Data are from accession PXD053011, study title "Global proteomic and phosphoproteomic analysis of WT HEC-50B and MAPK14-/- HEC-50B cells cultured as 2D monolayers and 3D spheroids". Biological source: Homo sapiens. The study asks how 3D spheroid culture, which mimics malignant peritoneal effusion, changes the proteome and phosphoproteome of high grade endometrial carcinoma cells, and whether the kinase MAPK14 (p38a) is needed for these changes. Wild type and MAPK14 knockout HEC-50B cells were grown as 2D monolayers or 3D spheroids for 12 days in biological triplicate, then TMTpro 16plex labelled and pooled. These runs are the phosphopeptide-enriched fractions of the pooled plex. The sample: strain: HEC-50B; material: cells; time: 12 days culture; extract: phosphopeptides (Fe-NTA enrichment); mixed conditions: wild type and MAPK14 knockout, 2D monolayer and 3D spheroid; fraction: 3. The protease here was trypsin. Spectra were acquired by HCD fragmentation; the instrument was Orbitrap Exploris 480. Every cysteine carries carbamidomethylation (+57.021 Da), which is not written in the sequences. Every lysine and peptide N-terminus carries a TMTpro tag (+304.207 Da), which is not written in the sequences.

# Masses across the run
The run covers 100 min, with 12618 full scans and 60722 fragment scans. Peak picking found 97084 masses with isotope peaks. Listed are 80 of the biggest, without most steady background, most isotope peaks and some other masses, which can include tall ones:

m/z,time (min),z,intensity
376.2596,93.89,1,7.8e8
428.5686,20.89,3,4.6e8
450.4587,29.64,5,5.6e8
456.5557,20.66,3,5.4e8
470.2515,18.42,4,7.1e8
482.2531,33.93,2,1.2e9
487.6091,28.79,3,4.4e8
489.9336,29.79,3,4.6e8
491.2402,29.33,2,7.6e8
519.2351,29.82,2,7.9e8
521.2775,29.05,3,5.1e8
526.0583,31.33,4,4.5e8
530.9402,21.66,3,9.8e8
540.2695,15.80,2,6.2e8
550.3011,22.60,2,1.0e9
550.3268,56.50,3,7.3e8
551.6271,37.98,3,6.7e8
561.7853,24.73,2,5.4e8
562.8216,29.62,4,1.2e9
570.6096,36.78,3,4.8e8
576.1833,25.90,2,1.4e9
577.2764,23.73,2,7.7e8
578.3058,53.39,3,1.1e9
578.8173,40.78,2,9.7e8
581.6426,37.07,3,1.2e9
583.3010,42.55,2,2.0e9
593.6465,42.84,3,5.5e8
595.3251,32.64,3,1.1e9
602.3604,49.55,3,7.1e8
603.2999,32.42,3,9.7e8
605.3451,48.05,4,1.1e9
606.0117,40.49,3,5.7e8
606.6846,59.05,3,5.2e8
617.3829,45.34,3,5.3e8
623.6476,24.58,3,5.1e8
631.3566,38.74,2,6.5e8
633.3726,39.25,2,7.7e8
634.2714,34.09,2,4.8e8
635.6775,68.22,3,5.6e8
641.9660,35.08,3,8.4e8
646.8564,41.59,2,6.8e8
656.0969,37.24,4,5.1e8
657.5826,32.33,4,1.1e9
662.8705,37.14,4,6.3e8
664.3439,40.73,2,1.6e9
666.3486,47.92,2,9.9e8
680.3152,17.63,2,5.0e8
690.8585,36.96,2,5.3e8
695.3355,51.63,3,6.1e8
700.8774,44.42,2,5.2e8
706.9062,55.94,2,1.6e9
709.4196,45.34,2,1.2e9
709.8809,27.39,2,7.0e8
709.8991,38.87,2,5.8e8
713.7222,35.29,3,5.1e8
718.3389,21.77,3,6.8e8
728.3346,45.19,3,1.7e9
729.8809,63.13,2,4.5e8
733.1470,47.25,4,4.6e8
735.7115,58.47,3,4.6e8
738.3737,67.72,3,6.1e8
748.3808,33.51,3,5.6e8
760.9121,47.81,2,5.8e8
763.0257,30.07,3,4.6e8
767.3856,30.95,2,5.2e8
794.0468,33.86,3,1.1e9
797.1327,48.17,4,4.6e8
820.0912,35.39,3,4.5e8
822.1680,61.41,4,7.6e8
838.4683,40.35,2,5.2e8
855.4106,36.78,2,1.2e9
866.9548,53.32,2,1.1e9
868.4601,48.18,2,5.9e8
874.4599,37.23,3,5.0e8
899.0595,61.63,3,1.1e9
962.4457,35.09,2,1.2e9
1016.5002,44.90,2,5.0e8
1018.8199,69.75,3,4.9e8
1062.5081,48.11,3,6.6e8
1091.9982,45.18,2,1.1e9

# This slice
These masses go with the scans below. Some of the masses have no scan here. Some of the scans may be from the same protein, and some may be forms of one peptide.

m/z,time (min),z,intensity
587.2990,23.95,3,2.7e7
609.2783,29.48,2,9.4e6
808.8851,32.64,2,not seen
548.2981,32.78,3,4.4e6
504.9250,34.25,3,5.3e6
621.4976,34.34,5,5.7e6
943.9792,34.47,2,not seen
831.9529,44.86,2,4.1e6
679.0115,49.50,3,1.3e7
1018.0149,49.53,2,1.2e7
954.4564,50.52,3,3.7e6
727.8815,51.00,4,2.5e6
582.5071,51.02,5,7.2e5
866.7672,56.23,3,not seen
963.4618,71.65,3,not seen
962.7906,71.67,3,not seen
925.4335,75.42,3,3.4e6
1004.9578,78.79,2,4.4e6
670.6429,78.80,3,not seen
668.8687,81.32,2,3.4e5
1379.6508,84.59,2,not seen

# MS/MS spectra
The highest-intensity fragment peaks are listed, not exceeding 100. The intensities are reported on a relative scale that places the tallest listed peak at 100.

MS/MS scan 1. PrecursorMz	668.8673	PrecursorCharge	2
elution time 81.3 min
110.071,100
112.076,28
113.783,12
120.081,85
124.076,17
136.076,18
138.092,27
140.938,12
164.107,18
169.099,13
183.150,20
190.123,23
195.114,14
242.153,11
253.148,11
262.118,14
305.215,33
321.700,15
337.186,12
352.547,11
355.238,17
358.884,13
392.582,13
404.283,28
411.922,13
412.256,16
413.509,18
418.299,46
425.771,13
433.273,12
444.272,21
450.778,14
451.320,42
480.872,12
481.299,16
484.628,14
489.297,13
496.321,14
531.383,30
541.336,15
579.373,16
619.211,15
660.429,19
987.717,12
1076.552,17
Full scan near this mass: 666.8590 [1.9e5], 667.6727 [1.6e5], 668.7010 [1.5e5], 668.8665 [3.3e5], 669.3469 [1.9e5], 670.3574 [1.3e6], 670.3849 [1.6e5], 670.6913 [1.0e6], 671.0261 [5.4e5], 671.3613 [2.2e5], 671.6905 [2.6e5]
Candidates, best first: no peptide assigned

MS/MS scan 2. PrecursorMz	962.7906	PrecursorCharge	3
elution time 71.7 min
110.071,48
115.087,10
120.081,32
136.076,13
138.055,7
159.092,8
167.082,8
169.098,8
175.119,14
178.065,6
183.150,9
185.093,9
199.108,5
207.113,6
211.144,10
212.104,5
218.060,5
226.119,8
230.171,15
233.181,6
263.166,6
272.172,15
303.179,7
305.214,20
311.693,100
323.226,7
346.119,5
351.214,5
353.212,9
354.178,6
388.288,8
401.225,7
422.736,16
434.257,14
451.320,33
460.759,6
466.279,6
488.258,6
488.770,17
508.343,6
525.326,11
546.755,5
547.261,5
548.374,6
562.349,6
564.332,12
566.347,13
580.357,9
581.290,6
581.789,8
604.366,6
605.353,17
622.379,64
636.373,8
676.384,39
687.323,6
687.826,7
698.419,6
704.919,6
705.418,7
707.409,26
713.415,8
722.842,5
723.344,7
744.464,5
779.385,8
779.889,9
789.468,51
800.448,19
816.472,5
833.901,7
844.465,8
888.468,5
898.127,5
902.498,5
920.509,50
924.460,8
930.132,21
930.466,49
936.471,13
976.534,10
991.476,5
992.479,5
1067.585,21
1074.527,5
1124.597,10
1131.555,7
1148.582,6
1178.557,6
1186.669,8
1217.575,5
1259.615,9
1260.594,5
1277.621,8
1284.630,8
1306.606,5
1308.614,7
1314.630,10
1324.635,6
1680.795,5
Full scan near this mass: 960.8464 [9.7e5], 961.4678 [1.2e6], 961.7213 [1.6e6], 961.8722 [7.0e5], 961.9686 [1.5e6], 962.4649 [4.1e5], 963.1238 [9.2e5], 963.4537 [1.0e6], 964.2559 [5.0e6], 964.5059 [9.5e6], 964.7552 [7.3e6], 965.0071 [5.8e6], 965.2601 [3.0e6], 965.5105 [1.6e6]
Candidates, best first:
1. ELELMFGCQVEGDAAET[Phospho]PPRPR (almost certain)
Peaks accounted for:
311.693	y5 2+
622.379	y5
789.468	b4
920.509	b5
930.466	prec-H3PO4 3+ iso1
676.384	b3
120.081	imm. F
1067.585	b6
930.132	prec-H3PO4 3+
305.214	intact tag
488.770	y9-H3PO4 2+
605.353	y5-NH3
272.172	y2
175.119	y1
434.257	b1
525.326	y4
976.534	y9-H3PO4
1124.597	b7
353.212	y6-H3PO4 2+
1277.621	y12-H3PO4
1284.630	b8
303.179	y5-NH3 2+
705.418	y6-H3PO4
263.166	y4 2+
1148.582	y11-H3PO4
351.214	int(PPR)
218.060	int(GC)
902.498	b5-H2O
346.119	int(GCQ)
1680.795	b12-NH3
Looks chimeric with: MTVAHMWFDNQIHEADTTENQSGVSFDK (4+), giving y1 451.320, y2 566.347, b3 636.373, b4 707.409, y3 713.415, y4 800.448, b5 844.465

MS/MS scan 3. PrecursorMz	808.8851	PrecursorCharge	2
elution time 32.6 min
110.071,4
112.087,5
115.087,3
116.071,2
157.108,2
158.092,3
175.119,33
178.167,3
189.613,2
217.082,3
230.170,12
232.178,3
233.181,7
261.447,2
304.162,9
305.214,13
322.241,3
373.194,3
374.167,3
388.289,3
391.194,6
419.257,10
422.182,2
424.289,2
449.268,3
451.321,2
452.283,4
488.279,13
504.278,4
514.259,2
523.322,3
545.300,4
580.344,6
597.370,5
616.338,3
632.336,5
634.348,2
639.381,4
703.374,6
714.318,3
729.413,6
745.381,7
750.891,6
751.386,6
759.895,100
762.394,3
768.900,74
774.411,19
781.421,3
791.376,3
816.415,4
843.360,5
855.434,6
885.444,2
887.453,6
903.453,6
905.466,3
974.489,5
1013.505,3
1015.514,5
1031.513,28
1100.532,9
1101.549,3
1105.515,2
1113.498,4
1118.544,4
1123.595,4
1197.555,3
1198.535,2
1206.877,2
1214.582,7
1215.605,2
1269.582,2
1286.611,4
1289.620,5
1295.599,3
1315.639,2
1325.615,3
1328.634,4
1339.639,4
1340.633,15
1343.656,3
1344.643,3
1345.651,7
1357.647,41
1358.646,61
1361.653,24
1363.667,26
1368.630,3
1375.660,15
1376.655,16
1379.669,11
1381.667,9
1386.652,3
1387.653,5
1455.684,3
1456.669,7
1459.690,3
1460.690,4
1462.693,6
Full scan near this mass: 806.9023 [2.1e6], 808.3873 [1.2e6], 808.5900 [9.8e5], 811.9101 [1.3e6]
Candidates, best first:
1. NS[Phospho]GAEAAQLSER (almost certain)
Peaks accounted for:
759.895	prec-H3PO4 2+
175.119	y1
1031.513	y10
774.411	y7
305.214	intact tag
488.279	b2-H3PO4
419.257	b1
1100.532	y11-H3PO4
304.162	y2
745.381	b5-H3PO4
887.453	b7-H3PO4
703.374	y6
391.194	y3
903.453	y8
632.336	y5
843.360	b5
1015.514	b8-H3PO4
112.087	imm. R-NH3
974.489	y9
816.415	b6-H3PO4
504.278	y4
545.300	b3-H3PO4
1113.498	b8
374.167	y3-NH3
616.338	b4-H3PO4
1013.505	y10-H2O
158.092	y1-NH3
714.318	b4
1295.599	b10-H2O
157.108	y1-H2O
885.444	y8-H2O

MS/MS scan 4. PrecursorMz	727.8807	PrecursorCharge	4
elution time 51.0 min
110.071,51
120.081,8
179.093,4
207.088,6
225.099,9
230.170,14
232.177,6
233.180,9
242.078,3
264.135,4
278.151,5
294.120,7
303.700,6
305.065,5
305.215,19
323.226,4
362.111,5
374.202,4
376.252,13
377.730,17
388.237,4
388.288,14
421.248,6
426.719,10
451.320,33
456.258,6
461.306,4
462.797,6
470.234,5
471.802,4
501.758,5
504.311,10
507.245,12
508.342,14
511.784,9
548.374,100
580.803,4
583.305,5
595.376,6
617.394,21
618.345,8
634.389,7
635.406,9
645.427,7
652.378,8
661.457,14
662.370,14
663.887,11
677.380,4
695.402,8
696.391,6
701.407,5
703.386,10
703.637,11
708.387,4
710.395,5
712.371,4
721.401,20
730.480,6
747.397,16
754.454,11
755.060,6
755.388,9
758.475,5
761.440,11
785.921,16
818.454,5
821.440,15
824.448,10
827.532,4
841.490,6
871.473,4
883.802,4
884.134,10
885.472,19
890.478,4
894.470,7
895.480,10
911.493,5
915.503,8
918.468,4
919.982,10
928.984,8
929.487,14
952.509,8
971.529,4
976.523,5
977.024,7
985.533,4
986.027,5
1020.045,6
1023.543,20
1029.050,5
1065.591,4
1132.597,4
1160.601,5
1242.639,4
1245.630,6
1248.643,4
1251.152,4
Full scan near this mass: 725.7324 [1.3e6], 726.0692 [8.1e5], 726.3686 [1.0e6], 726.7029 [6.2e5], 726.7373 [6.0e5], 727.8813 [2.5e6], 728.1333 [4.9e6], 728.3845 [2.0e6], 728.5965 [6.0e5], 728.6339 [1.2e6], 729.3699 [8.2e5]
Candidates, best first:
1. AQNEFKDEAQSLSHS[Phospho]PK (almost certain)
Peaks accounted for:
548.374	y2
110.071	imm. H
451.320	y1
617.394	y3-H3PO4
721.401	b7 2+
305.215	intact tag
885.472	b10 2+
377.730	y4-H3PO4 2+
785.921	b8 2+
747.397	b4
821.440	b9 2+
929.487	b11 2+ iso1
376.252	b1
663.887	b6 2+
703.637	prec-H3PO4 4+ iso1
754.454	y4-H3PO4
426.719	y4 2+
504.311	b2
919.982	b11-H2O 2+
824.448	int(EFKD)
703.386	prec-H3PO4 4+
225.099	int(SH)
120.081	imm. F
928.984	b11 2+
695.402	int(FKD)
894.470	b5
977.024	b12-NH3 2+
207.088	int(SH-H2O)
841.490	y5-H3PO4
1020.045	b13-H2O 2+
421.248	y5-H3PO4 2+
1029.050	b13 2+
986.027	b12 2+ iso1
305.065	int(HS[Phospho])
470.234	y5 2+
976.523	b12-H2O 2+
677.380	int(KDE)
985.533	b12 2+

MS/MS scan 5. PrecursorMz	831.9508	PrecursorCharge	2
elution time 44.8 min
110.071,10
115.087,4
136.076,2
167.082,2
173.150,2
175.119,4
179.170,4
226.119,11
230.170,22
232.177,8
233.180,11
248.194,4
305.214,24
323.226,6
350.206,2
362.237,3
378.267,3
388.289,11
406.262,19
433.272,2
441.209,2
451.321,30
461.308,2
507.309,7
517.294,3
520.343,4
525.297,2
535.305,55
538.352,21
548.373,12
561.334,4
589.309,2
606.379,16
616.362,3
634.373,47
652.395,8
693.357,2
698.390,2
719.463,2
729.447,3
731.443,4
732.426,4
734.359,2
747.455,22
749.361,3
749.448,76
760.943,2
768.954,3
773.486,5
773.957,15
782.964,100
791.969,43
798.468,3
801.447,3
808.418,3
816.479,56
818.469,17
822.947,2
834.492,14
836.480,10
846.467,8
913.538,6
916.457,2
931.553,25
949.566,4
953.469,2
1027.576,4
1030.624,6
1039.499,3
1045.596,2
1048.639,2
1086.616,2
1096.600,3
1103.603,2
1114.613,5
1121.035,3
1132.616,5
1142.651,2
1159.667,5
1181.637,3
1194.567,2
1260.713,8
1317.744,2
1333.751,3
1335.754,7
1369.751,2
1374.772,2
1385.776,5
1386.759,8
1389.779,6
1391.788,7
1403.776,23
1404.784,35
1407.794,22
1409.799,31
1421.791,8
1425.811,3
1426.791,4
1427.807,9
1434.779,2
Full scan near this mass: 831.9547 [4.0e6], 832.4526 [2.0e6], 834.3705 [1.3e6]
Candidates, best first:
1. TEVLS[Phospho]PNSK (almost certain)
Peaks accounted for:
782.964	prec-H3PO4 2+
749.448	y4
816.479	b5-H3PO4
535.305	b2
634.373	b3
451.321	y1
931.553	y6-H3PO4
305.214	intact tag
747.455	b4
538.352	y2
406.262	b1
818.469	y5-H3PO4
606.379	a3
652.395	y3
507.309	a2
1030.624	y7-H3PO4
913.538	b6-H3PO4
1114.613	b8-H3PO4
1159.667	y8-H3PO4
1027.576	b7-H3PO4
731.443	y4-H2O
732.426	y4-NH3
520.343	y2-H2O
517.294	b2-H2O
729.447	b4-H2O
616.362	b3-H2O
378.267	a1
822.947	prec-H2O 2+
719.463	a4
1194.567	b8-H2O

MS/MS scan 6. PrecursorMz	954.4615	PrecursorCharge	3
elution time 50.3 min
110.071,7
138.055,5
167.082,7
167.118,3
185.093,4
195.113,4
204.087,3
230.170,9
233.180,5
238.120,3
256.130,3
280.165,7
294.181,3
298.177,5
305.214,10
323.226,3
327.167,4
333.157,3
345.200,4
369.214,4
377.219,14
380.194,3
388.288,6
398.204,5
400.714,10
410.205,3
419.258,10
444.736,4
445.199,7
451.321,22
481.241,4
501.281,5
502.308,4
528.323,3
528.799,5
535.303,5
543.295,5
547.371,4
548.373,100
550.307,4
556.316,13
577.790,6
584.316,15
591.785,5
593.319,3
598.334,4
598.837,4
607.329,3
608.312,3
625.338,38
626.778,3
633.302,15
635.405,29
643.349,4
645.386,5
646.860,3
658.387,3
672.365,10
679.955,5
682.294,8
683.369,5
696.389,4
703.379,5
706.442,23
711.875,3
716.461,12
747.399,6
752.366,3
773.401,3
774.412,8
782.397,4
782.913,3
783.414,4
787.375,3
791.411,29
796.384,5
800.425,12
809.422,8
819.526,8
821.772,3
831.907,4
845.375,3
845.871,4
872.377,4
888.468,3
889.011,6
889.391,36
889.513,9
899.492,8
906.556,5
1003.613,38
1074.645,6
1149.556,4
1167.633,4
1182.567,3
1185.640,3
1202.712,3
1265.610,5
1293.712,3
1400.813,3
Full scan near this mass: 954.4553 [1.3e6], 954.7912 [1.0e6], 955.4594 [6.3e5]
Candidates, best first:
1. NHS[Phospho]PS[Phospho]PPVT[Phospho]PTGAAPSLASPK (highly likely)
Peaks accounted for:
548.373	y2
625.338	b3-H3PO4
1003.613	y7
889.391	b5-H3PO4
635.405	y3
791.411	y13 2+
706.442	y4
451.321	y1
556.316	b2
419.258	b1
305.214	intact tag
889.513	y16-H3PO4 2+ iso1
819.526	y5
682.294	b9-H3PO4 2+
445.199	b5-H3PO4 2+
280.165	int(PSL-H2O)
167.082	int(PS-H2O)
110.071	imm. H
1074.645	y8
889.011	y16-H3PO4 2+
906.556	y6
398.204	int(PTGAA)
298.177	int(PSL)
591.785	b8-H3PO4 2+
327.167	int(PTGA)
195.113	int(PP)
502.308	y7 2+
185.093	int(PS)
369.214	int(APSL)
845.871	b13-H3PO4 2+ iso1
528.323	a2
167.118	int(PP-CO)
256.130	int(PTG)
294.181	int(PPV)
1182.567	b8-H3PO4
238.120	int(PTG-H2O)
845.375	b13-H3PO4 2+
1400.813	y12
1202.712	y10

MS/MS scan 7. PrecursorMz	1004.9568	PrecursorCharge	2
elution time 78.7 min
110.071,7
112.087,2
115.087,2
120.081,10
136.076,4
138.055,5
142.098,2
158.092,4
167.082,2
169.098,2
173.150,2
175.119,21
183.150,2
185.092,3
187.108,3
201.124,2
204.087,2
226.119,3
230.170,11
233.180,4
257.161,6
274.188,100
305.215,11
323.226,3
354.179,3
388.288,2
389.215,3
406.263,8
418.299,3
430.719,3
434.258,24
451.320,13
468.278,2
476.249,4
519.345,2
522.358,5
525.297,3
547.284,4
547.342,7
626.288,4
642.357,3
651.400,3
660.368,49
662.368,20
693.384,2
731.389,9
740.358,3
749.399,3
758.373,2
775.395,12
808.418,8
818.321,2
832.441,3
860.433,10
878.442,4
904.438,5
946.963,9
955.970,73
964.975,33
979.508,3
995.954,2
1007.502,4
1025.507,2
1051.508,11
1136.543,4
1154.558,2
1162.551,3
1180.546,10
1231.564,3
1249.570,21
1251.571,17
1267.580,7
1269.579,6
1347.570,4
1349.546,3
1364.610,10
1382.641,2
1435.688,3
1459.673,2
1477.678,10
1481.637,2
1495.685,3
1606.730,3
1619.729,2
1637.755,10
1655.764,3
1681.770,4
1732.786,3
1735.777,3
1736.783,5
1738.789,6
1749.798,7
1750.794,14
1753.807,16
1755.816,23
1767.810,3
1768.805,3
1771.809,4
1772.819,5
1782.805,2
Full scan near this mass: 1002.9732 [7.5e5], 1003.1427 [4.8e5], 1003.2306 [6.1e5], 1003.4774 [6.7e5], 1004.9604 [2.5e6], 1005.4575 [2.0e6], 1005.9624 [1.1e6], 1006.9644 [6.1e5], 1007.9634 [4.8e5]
Candidates, best first:
1. ELDS[Phospho]EFEDLASDVR (almost certain)
Peaks accounted for:
274.188	y2
955.970	prec-H3PO4 2+
660.368	y6
434.258	b1
1249.570	y11-H3PO4
175.119	y1
662.368	b3
1251.571	b8-H3PO4
775.395	y7
1051.508	y9
305.215	intact tag
1477.678	y13-H3PO4
1637.755	b12-H3PO4
1180.546	y10
860.433	b5-H3PO4
120.081	imm. F
1364.610	y12-H3PO4
731.389	b4-H3PO4
406.263	a1
547.342	b2
257.161	y2-NH3
904.438	y8
547.284	y5
1136.543	b7-H3PO4
158.092	y1-NH3
1007.502	b6-H3PO4
476.249	y4
642.357	y6-H2O
389.215	y3
1349.546	b8
1435.688	b10-H3PO4
519.345	a2
112.087	imm. R-NH3
995.954	prec-H2O 2+
758.373	y7-NH3

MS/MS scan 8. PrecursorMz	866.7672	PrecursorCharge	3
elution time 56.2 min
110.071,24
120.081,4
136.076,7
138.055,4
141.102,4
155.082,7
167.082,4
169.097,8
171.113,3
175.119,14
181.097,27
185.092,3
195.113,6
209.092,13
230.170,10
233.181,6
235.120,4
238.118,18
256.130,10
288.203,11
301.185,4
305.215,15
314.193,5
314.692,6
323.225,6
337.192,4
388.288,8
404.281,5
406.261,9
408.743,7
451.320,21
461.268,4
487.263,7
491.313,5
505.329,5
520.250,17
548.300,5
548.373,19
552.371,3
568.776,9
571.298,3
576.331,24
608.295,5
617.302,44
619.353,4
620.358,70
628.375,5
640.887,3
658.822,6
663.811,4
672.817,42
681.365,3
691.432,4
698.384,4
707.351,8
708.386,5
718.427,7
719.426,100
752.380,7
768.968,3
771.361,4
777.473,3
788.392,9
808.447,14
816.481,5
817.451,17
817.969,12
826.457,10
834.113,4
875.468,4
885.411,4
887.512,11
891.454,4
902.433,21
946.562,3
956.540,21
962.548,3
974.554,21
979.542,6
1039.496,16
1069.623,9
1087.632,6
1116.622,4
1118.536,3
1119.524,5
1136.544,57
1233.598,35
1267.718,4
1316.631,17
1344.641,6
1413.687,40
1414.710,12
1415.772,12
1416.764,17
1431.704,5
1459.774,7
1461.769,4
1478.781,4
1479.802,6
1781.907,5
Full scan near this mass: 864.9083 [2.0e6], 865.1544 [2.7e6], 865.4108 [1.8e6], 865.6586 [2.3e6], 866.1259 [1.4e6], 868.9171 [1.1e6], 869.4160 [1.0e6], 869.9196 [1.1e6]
Candidates, best first:
1. TVDVPASLPT[Phospho]PPHNNQEELR (almost certain)
Peaks accounted for:
719.426	b4
620.358	b3
1136.544	y9
617.302	y10 2+
1413.687	y12-H3PO4
1233.598	y10
110.071	imm. H
956.540	b7-H2O
974.554	b7
902.433	y7
238.118	int(PAS-H2O)
1316.631	y11-H3PO4
520.250	y8 2+
1039.496	y8
305.215	intact tag
175.119	y1
288.203	y2
887.512	b6
256.130	int(PAS)
406.261	b1
568.776	y9 2+
1069.623	b8-H2O
788.392	y6
707.351	y12-H3PO4 2+
169.097	int(PA)
1087.632	b8
658.822	y11-H3PO4 2+
195.113	int(PP)
505.329	b2
1119.524	y9-NH3
1781.907	y16-H3PO4
816.481	b5
608.295	y10-H2O 2+
141.102	int(PA-CO)
834.113	prec-H3PO4 3+
691.432	a4
235.120	int(PH)
885.411	y7-NH3
1267.718	b10-H3PO4
771.361	y6-NH3
891.454	y16-H3PO4 2+
1118.536	y9-H2O

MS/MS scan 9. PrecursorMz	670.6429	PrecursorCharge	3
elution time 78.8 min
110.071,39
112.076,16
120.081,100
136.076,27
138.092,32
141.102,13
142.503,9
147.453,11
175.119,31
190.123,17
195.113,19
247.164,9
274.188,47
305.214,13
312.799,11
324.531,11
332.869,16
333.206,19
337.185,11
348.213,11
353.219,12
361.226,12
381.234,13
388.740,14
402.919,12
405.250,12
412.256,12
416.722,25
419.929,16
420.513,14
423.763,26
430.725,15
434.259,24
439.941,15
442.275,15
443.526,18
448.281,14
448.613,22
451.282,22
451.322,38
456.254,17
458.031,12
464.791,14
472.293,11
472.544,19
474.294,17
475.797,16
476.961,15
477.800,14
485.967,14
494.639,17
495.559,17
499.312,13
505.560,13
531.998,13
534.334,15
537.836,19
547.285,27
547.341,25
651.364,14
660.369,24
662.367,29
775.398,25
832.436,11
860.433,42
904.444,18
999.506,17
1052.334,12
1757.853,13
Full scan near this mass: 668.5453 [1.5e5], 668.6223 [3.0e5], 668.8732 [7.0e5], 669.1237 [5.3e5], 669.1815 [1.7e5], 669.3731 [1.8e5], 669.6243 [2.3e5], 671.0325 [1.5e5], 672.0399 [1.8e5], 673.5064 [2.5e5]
Candidates, best first:
1. ELDS[Phospho]EFEDLASDVR with an M+1 precursor (almost certain)
Peaks accounted for:
120.081	imm. F
274.188	y2
860.433	b5-H3PO4
175.119	y1
662.367	b3
547.285	y5
547.341	b2
775.398	y7
434.259	b1
660.369	y6
195.113	y3 2+
904.444	y8
305.214	intact tag

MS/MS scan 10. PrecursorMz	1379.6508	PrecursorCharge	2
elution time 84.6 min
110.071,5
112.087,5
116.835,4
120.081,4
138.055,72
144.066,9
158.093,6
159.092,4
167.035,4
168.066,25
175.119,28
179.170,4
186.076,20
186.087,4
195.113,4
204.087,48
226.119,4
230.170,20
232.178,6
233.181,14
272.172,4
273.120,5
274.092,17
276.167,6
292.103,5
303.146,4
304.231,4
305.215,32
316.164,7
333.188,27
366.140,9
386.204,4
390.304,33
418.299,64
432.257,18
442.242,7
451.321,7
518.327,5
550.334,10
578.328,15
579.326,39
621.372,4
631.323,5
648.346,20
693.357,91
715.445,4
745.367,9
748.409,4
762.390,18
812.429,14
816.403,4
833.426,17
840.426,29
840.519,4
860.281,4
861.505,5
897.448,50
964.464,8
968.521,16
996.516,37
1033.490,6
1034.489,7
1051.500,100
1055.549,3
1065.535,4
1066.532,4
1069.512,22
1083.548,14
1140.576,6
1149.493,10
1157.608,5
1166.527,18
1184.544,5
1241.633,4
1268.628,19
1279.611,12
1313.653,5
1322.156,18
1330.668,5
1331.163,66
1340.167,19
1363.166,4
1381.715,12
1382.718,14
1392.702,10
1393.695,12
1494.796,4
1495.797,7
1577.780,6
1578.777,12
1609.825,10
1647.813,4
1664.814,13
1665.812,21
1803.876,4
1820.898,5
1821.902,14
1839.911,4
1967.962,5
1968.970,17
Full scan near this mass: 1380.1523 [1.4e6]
Candidates, best first:
1. LCDFGVSGQLIDSMANS[Phospho]FVGTR (almost certain)
Peaks accounted for:
1051.500	y10-H3PO4
693.357	b3
418.299	b1
897.448	b5
579.326	y5
996.516	b6
390.304	a1
305.215	intact tag
840.426	b4
175.119	y1
333.188	y3
1665.812	y16-H3PO4 iso1
648.346	y6-H3PO4
1268.628	b9
762.390	y7-H3PO4
1166.527	y11-H3PO4
432.257	y4
833.426	y8-H3PO4
968.521	a6
578.328	b2
1083.548	b7
1382.718	b10 iso1
812.429	a4
1664.814	y16-H3PO4
1279.611	y12-H3PO4
1381.715	b10
1393.695	y13-H3PO4 iso1
550.334	a2
1392.702	y13-H3PO4
1609.825	b12
964.464	y9-H3PO4
316.164	y3-NH3
276.167	y2
1577.780	y15-H3PO4
1140.576	b8
158.093	y1-NH3
1820.898	y18-H3PO4
1330.668	prec-H3PO4 2+
1967.962	y19-H3PO4
273.120	int(SGQ)
112.087	imm. R-NH3
1066.532	b7-H2O iso1
120.081	imm. F
386.204	int(SGQL)
186.087	int(GQ)
1065.535	b7-H2O
1494.796	b11
1055.549	a7

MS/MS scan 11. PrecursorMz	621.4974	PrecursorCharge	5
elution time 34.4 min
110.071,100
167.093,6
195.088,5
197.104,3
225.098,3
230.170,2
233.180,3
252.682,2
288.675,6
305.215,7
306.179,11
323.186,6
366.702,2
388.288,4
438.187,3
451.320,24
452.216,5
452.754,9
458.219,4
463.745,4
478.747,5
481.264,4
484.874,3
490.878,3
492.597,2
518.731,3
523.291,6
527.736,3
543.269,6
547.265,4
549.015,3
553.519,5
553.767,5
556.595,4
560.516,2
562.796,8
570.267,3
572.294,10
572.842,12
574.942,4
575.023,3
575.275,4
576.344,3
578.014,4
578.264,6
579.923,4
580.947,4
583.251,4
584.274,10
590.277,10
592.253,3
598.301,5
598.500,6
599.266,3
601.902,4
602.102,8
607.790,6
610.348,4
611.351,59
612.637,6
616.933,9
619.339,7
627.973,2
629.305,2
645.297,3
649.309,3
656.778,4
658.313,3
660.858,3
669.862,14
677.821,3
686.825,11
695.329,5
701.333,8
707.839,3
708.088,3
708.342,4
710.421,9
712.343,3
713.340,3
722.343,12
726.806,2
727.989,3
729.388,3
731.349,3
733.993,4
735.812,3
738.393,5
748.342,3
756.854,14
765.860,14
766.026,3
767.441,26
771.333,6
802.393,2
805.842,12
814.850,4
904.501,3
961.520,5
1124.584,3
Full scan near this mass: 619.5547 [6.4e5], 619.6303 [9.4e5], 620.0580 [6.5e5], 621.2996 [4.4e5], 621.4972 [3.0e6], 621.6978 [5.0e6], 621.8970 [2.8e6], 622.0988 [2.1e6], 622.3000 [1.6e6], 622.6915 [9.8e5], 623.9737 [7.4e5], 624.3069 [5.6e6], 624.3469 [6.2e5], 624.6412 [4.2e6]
Candidates, best first:
1. RDS[Phospho]SSHEETGASHTLYGHGVCK (more likely than not)
2. RDSS[Phospho]SHEETGASHTLYGHGVCK (less likely)
The doubt is over which residue is modified.
Peaks accounted for (top candidate):
110.071	imm. H
611.351	y2
767.441	y4
451.320	y1
765.860	b12-H3PO4 2+
669.862	y9 2+
722.343	b11-H3PO4 2+
805.842	b12-H2O 2+
686.825	b10-H3PO4 2+
306.179	y2 2+
710.421	y3
452.754	y5 2+
562.796	y7 2+
602.102	prec-H3PO4 5+ iso1
619.339	y8 2+
305.215	intact tag
607.790	b8-H3PO4 2+
543.269	b7-H3PO4 2+
167.093	int(GH-CO)
323.186	b3-H3PO4 2+
771.333	b11 2+
288.675	b2 2+
478.747	b6-H3PO4 2+
961.520	y6
195.088	int(GH)
738.393	y10 2+
733.993	b17 3+
656.778	b8 2+
601.902	prec-H3PO4 5+
481.264	y6 2+
583.251	b7-H2O 2+
814.850	b12 2+
576.344	b2
438.187	b8 3+
225.098	int(SH)
904.501	y5
658.313	b9-H3PO4 2+
592.253	b7 2+
735.812	b10 2+
490.878	b10 3+
197.104	int(SH-CO)
527.736	b6 2+
518.731	b6-H2O 2+
1124.584	y7
660.858	y9-H2O 2+
729.388	y10-H2O 2+
492.597	y10 3+
726.806	b10-H2O 2+
366.702	b4-H3PO4 2+

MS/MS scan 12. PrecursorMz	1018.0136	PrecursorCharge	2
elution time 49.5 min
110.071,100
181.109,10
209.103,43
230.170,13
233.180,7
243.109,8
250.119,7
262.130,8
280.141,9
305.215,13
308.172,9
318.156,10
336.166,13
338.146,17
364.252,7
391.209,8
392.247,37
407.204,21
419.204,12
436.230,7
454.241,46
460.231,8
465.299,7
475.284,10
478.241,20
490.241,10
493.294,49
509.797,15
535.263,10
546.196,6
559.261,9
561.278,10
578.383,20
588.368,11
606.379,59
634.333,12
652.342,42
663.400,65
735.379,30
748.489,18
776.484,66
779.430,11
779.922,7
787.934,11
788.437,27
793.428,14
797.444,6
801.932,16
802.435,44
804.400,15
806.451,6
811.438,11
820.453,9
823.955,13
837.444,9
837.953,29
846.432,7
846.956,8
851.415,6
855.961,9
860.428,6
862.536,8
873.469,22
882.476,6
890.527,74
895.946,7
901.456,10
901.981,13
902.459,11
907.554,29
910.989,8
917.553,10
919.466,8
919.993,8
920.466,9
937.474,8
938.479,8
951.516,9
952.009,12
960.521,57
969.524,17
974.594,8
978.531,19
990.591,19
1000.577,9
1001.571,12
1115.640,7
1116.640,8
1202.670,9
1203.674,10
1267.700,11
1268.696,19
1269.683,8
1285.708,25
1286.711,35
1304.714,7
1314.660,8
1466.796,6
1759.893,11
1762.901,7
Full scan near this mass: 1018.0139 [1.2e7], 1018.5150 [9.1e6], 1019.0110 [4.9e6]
Candidates, best first:
1. STIGLNQPST[Phospho]PTHAAGV (almost certain)
Peaks accounted for:
110.071	imm. H
890.527	b6
776.484	b5
663.400	b4
606.379	b3
493.294	b2
454.241	y5
209.103	int(HA)
652.342	y7
392.247	b1
1286.711	b10-H3PO4 iso1
735.379	y8-H3PO4
1285.708	b10-H3PO4
407.204	int(PTHA)
478.241	int(PTHAA)
578.383	a3
748.489	a5
336.166	int(PTH)
305.215	intact tag
634.333	y7-H2O
588.368	b3-H2O
1203.674	b9 iso1
318.156	int(PTH-H2O)
181.109	int(HA-CO)
535.263	int(PTHAAG)
475.284	b2-H2O
920.466	y10-H3PO4 iso1
1000.577	b7-H2O
280.141	int(HAA)
1202.670	b9
243.109	int(NQ)
919.466	y10-H3PO4
862.536	a6
460.231	y10-H3PO4 2+
1116.640	b8 iso1
1115.640	b8
465.299	a2
364.252	a1
851.415	b13-NH3 2+

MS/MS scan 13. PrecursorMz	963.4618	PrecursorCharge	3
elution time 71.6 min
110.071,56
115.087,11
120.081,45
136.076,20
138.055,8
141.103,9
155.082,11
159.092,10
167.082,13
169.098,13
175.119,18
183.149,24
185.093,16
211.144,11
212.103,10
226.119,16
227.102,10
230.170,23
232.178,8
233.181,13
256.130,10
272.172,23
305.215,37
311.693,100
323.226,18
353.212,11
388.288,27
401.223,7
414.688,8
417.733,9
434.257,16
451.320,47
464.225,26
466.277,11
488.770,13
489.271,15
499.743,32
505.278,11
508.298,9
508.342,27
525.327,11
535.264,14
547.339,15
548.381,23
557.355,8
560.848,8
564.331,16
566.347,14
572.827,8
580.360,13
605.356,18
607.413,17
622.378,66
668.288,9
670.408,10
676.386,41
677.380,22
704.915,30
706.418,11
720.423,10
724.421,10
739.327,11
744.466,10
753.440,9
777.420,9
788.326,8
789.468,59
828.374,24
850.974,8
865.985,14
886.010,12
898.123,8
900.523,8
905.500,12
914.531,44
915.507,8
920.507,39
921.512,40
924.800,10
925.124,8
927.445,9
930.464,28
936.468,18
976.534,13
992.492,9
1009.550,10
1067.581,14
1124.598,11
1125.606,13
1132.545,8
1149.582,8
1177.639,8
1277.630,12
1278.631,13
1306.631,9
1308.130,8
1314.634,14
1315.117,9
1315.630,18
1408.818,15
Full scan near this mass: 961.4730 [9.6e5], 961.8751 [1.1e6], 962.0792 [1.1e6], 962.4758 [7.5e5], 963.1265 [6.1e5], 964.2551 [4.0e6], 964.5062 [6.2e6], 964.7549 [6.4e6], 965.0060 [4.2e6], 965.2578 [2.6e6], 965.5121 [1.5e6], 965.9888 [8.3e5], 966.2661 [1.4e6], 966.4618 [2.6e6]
Candidates, best first:
1. ELELMFGCQVEGDAAET[Phospho]PPRPR with an M+2 precursor (almost certain)
Peaks accounted for:
311.693	y5 2+
622.378	y5
789.468	b4
120.081	imm. F
676.386	b3
921.512	b5 iso1
920.507	b5
305.215	intact tag
272.172	y2
605.356	y5-NH3
175.119	y1
434.257	b1
547.339	b2
489.271	y9-H3PO4 2+ iso1
1067.581	b6
488.770	y9-H3PO4 2+
976.534	y9-H3PO4
1278.631	y12-H3PO4 iso1
1125.606	b7 iso1
905.500	y8-H3PO4
1277.630	y12-H3PO4
1124.598	b7
353.212	y6-H3PO4 2+
525.327	y4
417.733	y7-H3PO4 2+
508.298	y4-NH3

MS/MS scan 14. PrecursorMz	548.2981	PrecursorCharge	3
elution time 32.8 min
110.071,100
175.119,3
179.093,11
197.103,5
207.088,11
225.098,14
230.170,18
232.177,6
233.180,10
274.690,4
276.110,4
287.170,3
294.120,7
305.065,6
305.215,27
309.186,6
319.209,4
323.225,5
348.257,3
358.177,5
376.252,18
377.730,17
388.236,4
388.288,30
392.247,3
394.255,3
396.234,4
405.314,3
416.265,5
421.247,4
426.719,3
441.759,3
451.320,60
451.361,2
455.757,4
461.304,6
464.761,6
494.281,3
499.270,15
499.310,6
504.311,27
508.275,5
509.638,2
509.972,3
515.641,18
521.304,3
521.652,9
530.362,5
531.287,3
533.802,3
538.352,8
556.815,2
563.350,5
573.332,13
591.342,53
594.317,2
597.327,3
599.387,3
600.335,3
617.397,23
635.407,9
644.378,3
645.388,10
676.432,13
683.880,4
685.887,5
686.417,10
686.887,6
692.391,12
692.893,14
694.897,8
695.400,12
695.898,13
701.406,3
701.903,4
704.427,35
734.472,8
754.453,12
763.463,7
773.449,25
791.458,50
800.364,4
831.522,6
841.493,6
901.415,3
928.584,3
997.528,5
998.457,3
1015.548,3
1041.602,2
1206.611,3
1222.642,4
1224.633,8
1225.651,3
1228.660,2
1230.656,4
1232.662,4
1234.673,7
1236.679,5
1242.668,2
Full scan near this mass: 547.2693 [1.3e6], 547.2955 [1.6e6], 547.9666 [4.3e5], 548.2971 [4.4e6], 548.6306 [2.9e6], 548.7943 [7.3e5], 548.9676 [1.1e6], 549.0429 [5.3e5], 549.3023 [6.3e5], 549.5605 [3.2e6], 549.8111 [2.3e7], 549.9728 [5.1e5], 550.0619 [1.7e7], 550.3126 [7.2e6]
Relative to scan 4, this peptide measures about 1265.62 Da lighter. Recurring here: scan 4's b1, b2, y1 and y4 2+.
Candidates, best first:
1. AQSLSHS[Phospho]PK (almost certain)
Peaks accounted for:
110.071	imm. H
451.320	y1
591.342	b3
791.458	b5
704.427	b4
305.215	intact tag
504.311	b2
773.449	b5-H2O
617.397	y3-H3PO4
376.252	b1
515.641	prec-H3PO4 3+
377.730	y4-H3PO4 2+
499.270	b7-H3PO4 2+
225.098	int(SH)
573.332	b3-H2O
676.432	a4
754.453	y4-H3PO4
207.088	int(SH-H2O)
686.417	b4-H2O
763.463	a5
305.065	int(HS[Phospho])
841.493	y5-H3PO4
464.761	b6 2+
563.350	a3
197.103	int(SH-CO)
530.362	y2-H2O
455.757	b6-H2O 2+
421.247	y5-H3PO4 2+
274.690	y2 2+
426.719	y4 2+
348.257	a1
521.304	y7-H3PO4 2+
1041.602	y7-H3PO4

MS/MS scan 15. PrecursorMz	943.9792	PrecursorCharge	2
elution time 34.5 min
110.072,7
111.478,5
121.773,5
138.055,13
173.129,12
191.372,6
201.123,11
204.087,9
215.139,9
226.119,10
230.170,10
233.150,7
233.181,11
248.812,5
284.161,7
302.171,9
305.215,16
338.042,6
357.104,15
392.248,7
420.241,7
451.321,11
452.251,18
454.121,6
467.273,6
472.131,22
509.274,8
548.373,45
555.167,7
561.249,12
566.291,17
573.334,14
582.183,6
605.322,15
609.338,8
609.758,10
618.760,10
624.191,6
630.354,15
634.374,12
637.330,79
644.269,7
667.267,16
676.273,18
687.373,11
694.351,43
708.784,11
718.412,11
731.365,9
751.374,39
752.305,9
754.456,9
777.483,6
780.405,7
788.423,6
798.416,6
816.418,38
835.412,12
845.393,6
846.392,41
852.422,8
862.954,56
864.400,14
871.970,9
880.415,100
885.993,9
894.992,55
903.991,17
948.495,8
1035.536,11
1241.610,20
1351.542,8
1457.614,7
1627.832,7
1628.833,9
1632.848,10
Relative to scan 14, this peptide measures about 244.07 Da heavier. The peaks in common include that scan's y1. Moved by the same mass: that scan's b3 to 835.412 (b5 here), b4 to 948.495 (b6 here), b5 to 1035.536 (b7 here).
Candidates, best first:
1. DEAQSLSHS[Phospho]PK (almost certain)
Peaks accounted for:
894.992	prec-H3PO4 2+
548.373	y2
1241.610	b9-H3PO4
305.215	intact tag
835.412	b5
1035.536	b7
451.321	y1
754.456	y4-H3PO4
852.422	y4
948.495	b6
110.072	imm. H
420.241	b1
392.248	a1

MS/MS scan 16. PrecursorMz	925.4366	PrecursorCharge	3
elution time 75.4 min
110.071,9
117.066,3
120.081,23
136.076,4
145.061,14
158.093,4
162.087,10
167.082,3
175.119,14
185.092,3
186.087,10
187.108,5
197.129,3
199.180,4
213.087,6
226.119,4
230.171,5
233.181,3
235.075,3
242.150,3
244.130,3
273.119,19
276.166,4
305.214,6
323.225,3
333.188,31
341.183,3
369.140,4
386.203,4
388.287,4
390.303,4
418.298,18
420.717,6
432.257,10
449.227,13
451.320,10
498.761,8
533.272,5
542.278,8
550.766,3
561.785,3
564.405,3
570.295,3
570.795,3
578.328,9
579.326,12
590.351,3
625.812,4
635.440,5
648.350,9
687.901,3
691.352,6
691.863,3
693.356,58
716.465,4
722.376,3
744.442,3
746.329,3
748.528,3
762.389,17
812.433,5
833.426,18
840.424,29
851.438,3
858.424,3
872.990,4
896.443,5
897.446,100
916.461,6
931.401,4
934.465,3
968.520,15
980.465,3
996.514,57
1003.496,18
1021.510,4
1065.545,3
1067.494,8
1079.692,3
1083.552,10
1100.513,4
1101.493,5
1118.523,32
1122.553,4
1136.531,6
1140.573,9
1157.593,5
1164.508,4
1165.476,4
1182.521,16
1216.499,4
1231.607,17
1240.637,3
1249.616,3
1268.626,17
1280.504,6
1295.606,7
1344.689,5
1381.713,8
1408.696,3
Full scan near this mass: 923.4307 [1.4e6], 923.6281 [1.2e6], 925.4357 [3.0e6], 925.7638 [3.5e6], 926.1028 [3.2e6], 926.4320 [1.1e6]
Against scan 10, this peptide measures about 16.00 Da heavier. Recurring here: scan 10's b8, b9, b10, y1, y2, y3, y4 and y5.
Candidates, best first:
1. LCDFGVSGQLIDSM[Oxidation]ANS[Phospho]FVGTR (almost certain)
Peaks accounted for:
897.446	b5
693.356	b3
996.514	b6
333.188	y3
840.424	b4
120.081	imm. F
273.119	int(SGQ)
418.298	b1
833.426	y8-H3PO4
1268.626	b9
762.389	y7-H3PO4
1182.521	y11-H3PO4
968.520	a6
145.061	int(SG)
175.119	y1
579.326	y5
432.257	y4
1083.552	b7
186.087	int(GQ)
1140.573	b8
578.328	b2
648.350	y6-H3PO4
1381.713	b10
1067.494	y10-H3PO4
1295.606	y12-H3PO4
305.214	intact tag
1280.504	y11
187.108	int(VS)
812.433	a4
386.203	int(SGQL)
931.401	y8
1165.476	y10
1216.499	y11-CH4SO
276.166	y2
1122.553	b8-H2O
390.303	a1
158.093	y1-NH3
226.119	int(GVS-H2O)
117.066	int(SG-CO)
1240.637	a9
980.465	y9-H3PO4
1065.545	b7-H2O
235.075	int(SM[Oxidation])
1408.696	y13-H3PO4
242.150	int(QL)
244.130	int(GVS)
746.329	y6

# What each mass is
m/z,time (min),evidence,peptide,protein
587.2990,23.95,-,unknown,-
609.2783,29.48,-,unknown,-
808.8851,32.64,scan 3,NS[Phospho]GAEAAQLSER,NHSL1
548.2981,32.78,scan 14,AQSLSHS[Phospho]PK,PDZD8
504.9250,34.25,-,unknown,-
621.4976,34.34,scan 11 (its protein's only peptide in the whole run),RDS[Phospho]SSHEETGASHTLYGHGVCK (site uncertain),FOXP2 (rests on one peptide)
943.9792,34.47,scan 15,DEAQSLSHS[Phospho]PK,PDZD8
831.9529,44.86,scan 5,TEVLS[Phospho]PNSK,KMT2C
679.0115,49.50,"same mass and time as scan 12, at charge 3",STIGLNQPST[Phospho]PTHAAGV,MAP2K1
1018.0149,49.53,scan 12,STIGLNQPST[Phospho]PTHAAGV,MAP2K1
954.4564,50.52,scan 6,NHS[Phospho]PS[Phospho]PPVT[Phospho]PTGAAPSLASPK,NHSL1
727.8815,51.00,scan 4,AQNEFKDEAQSLSHS[Phospho]PK,PDZD8
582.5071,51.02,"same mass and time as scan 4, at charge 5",AQNEFKDEAQSLSHS[Phospho]PK,PDZD8
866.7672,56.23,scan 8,TVDVPASLPT[Phospho]PPHNNQEELR,KMT2C
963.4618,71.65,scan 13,ELELMFGCQVEGDAAET[Phospho]PPRPR with an M+2 precursor,MAP2K1
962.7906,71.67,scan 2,ELELMFGCQVEGDAAET[Phospho]PPRPR,MAP2K1
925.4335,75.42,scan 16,LCDFGVSGQLIDSM[Oxidation]ANS[Phospho]FVGTR,MAP2K1 (or a close relative)
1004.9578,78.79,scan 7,ELDS[Phospho]EFEDLASDVR,PDZD8
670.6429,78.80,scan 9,ELDS[Phospho]EFEDLASDVR with an M+1 precursor,PDZD8
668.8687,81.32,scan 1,unknown,-
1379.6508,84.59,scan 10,LCDFGVSGQLIDSMANS[Phospho]FVGTR,MAP2K1 (or a close relative)

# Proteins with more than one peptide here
- Scans 2, 10, 12, 13 and 16: 3 peptides of Dual specificity mitogen-activated protein kinase kinase 1 (MAP2K1, Q02750). These scans cover residues 206-227, 270-291 and 377-393 of its 393 residues. 1 of the peptides could also come from a close relative.
- Scans 3 and 6: 2 peptides of NHS-like protein 1 (NHSL1, Q5SYE7). These scans cover residues 1088-1099 and 1384-1404 of its 1610 residues.
- Scans 4, 7, 9, 14 and 15: 4 peptides of PDZ domain-containing protein 8 (PDZD8, Q8NEN9). These scans cover residues 493-523 of its 1154 residues.
- Scans 5 and 8: 2 peptides of Histone-lysine N-methyltransferase 2C (KMT2C, Q8NEZ4). These scans cover residues 2824-2832 and 3968-3987 of its 4911 residues.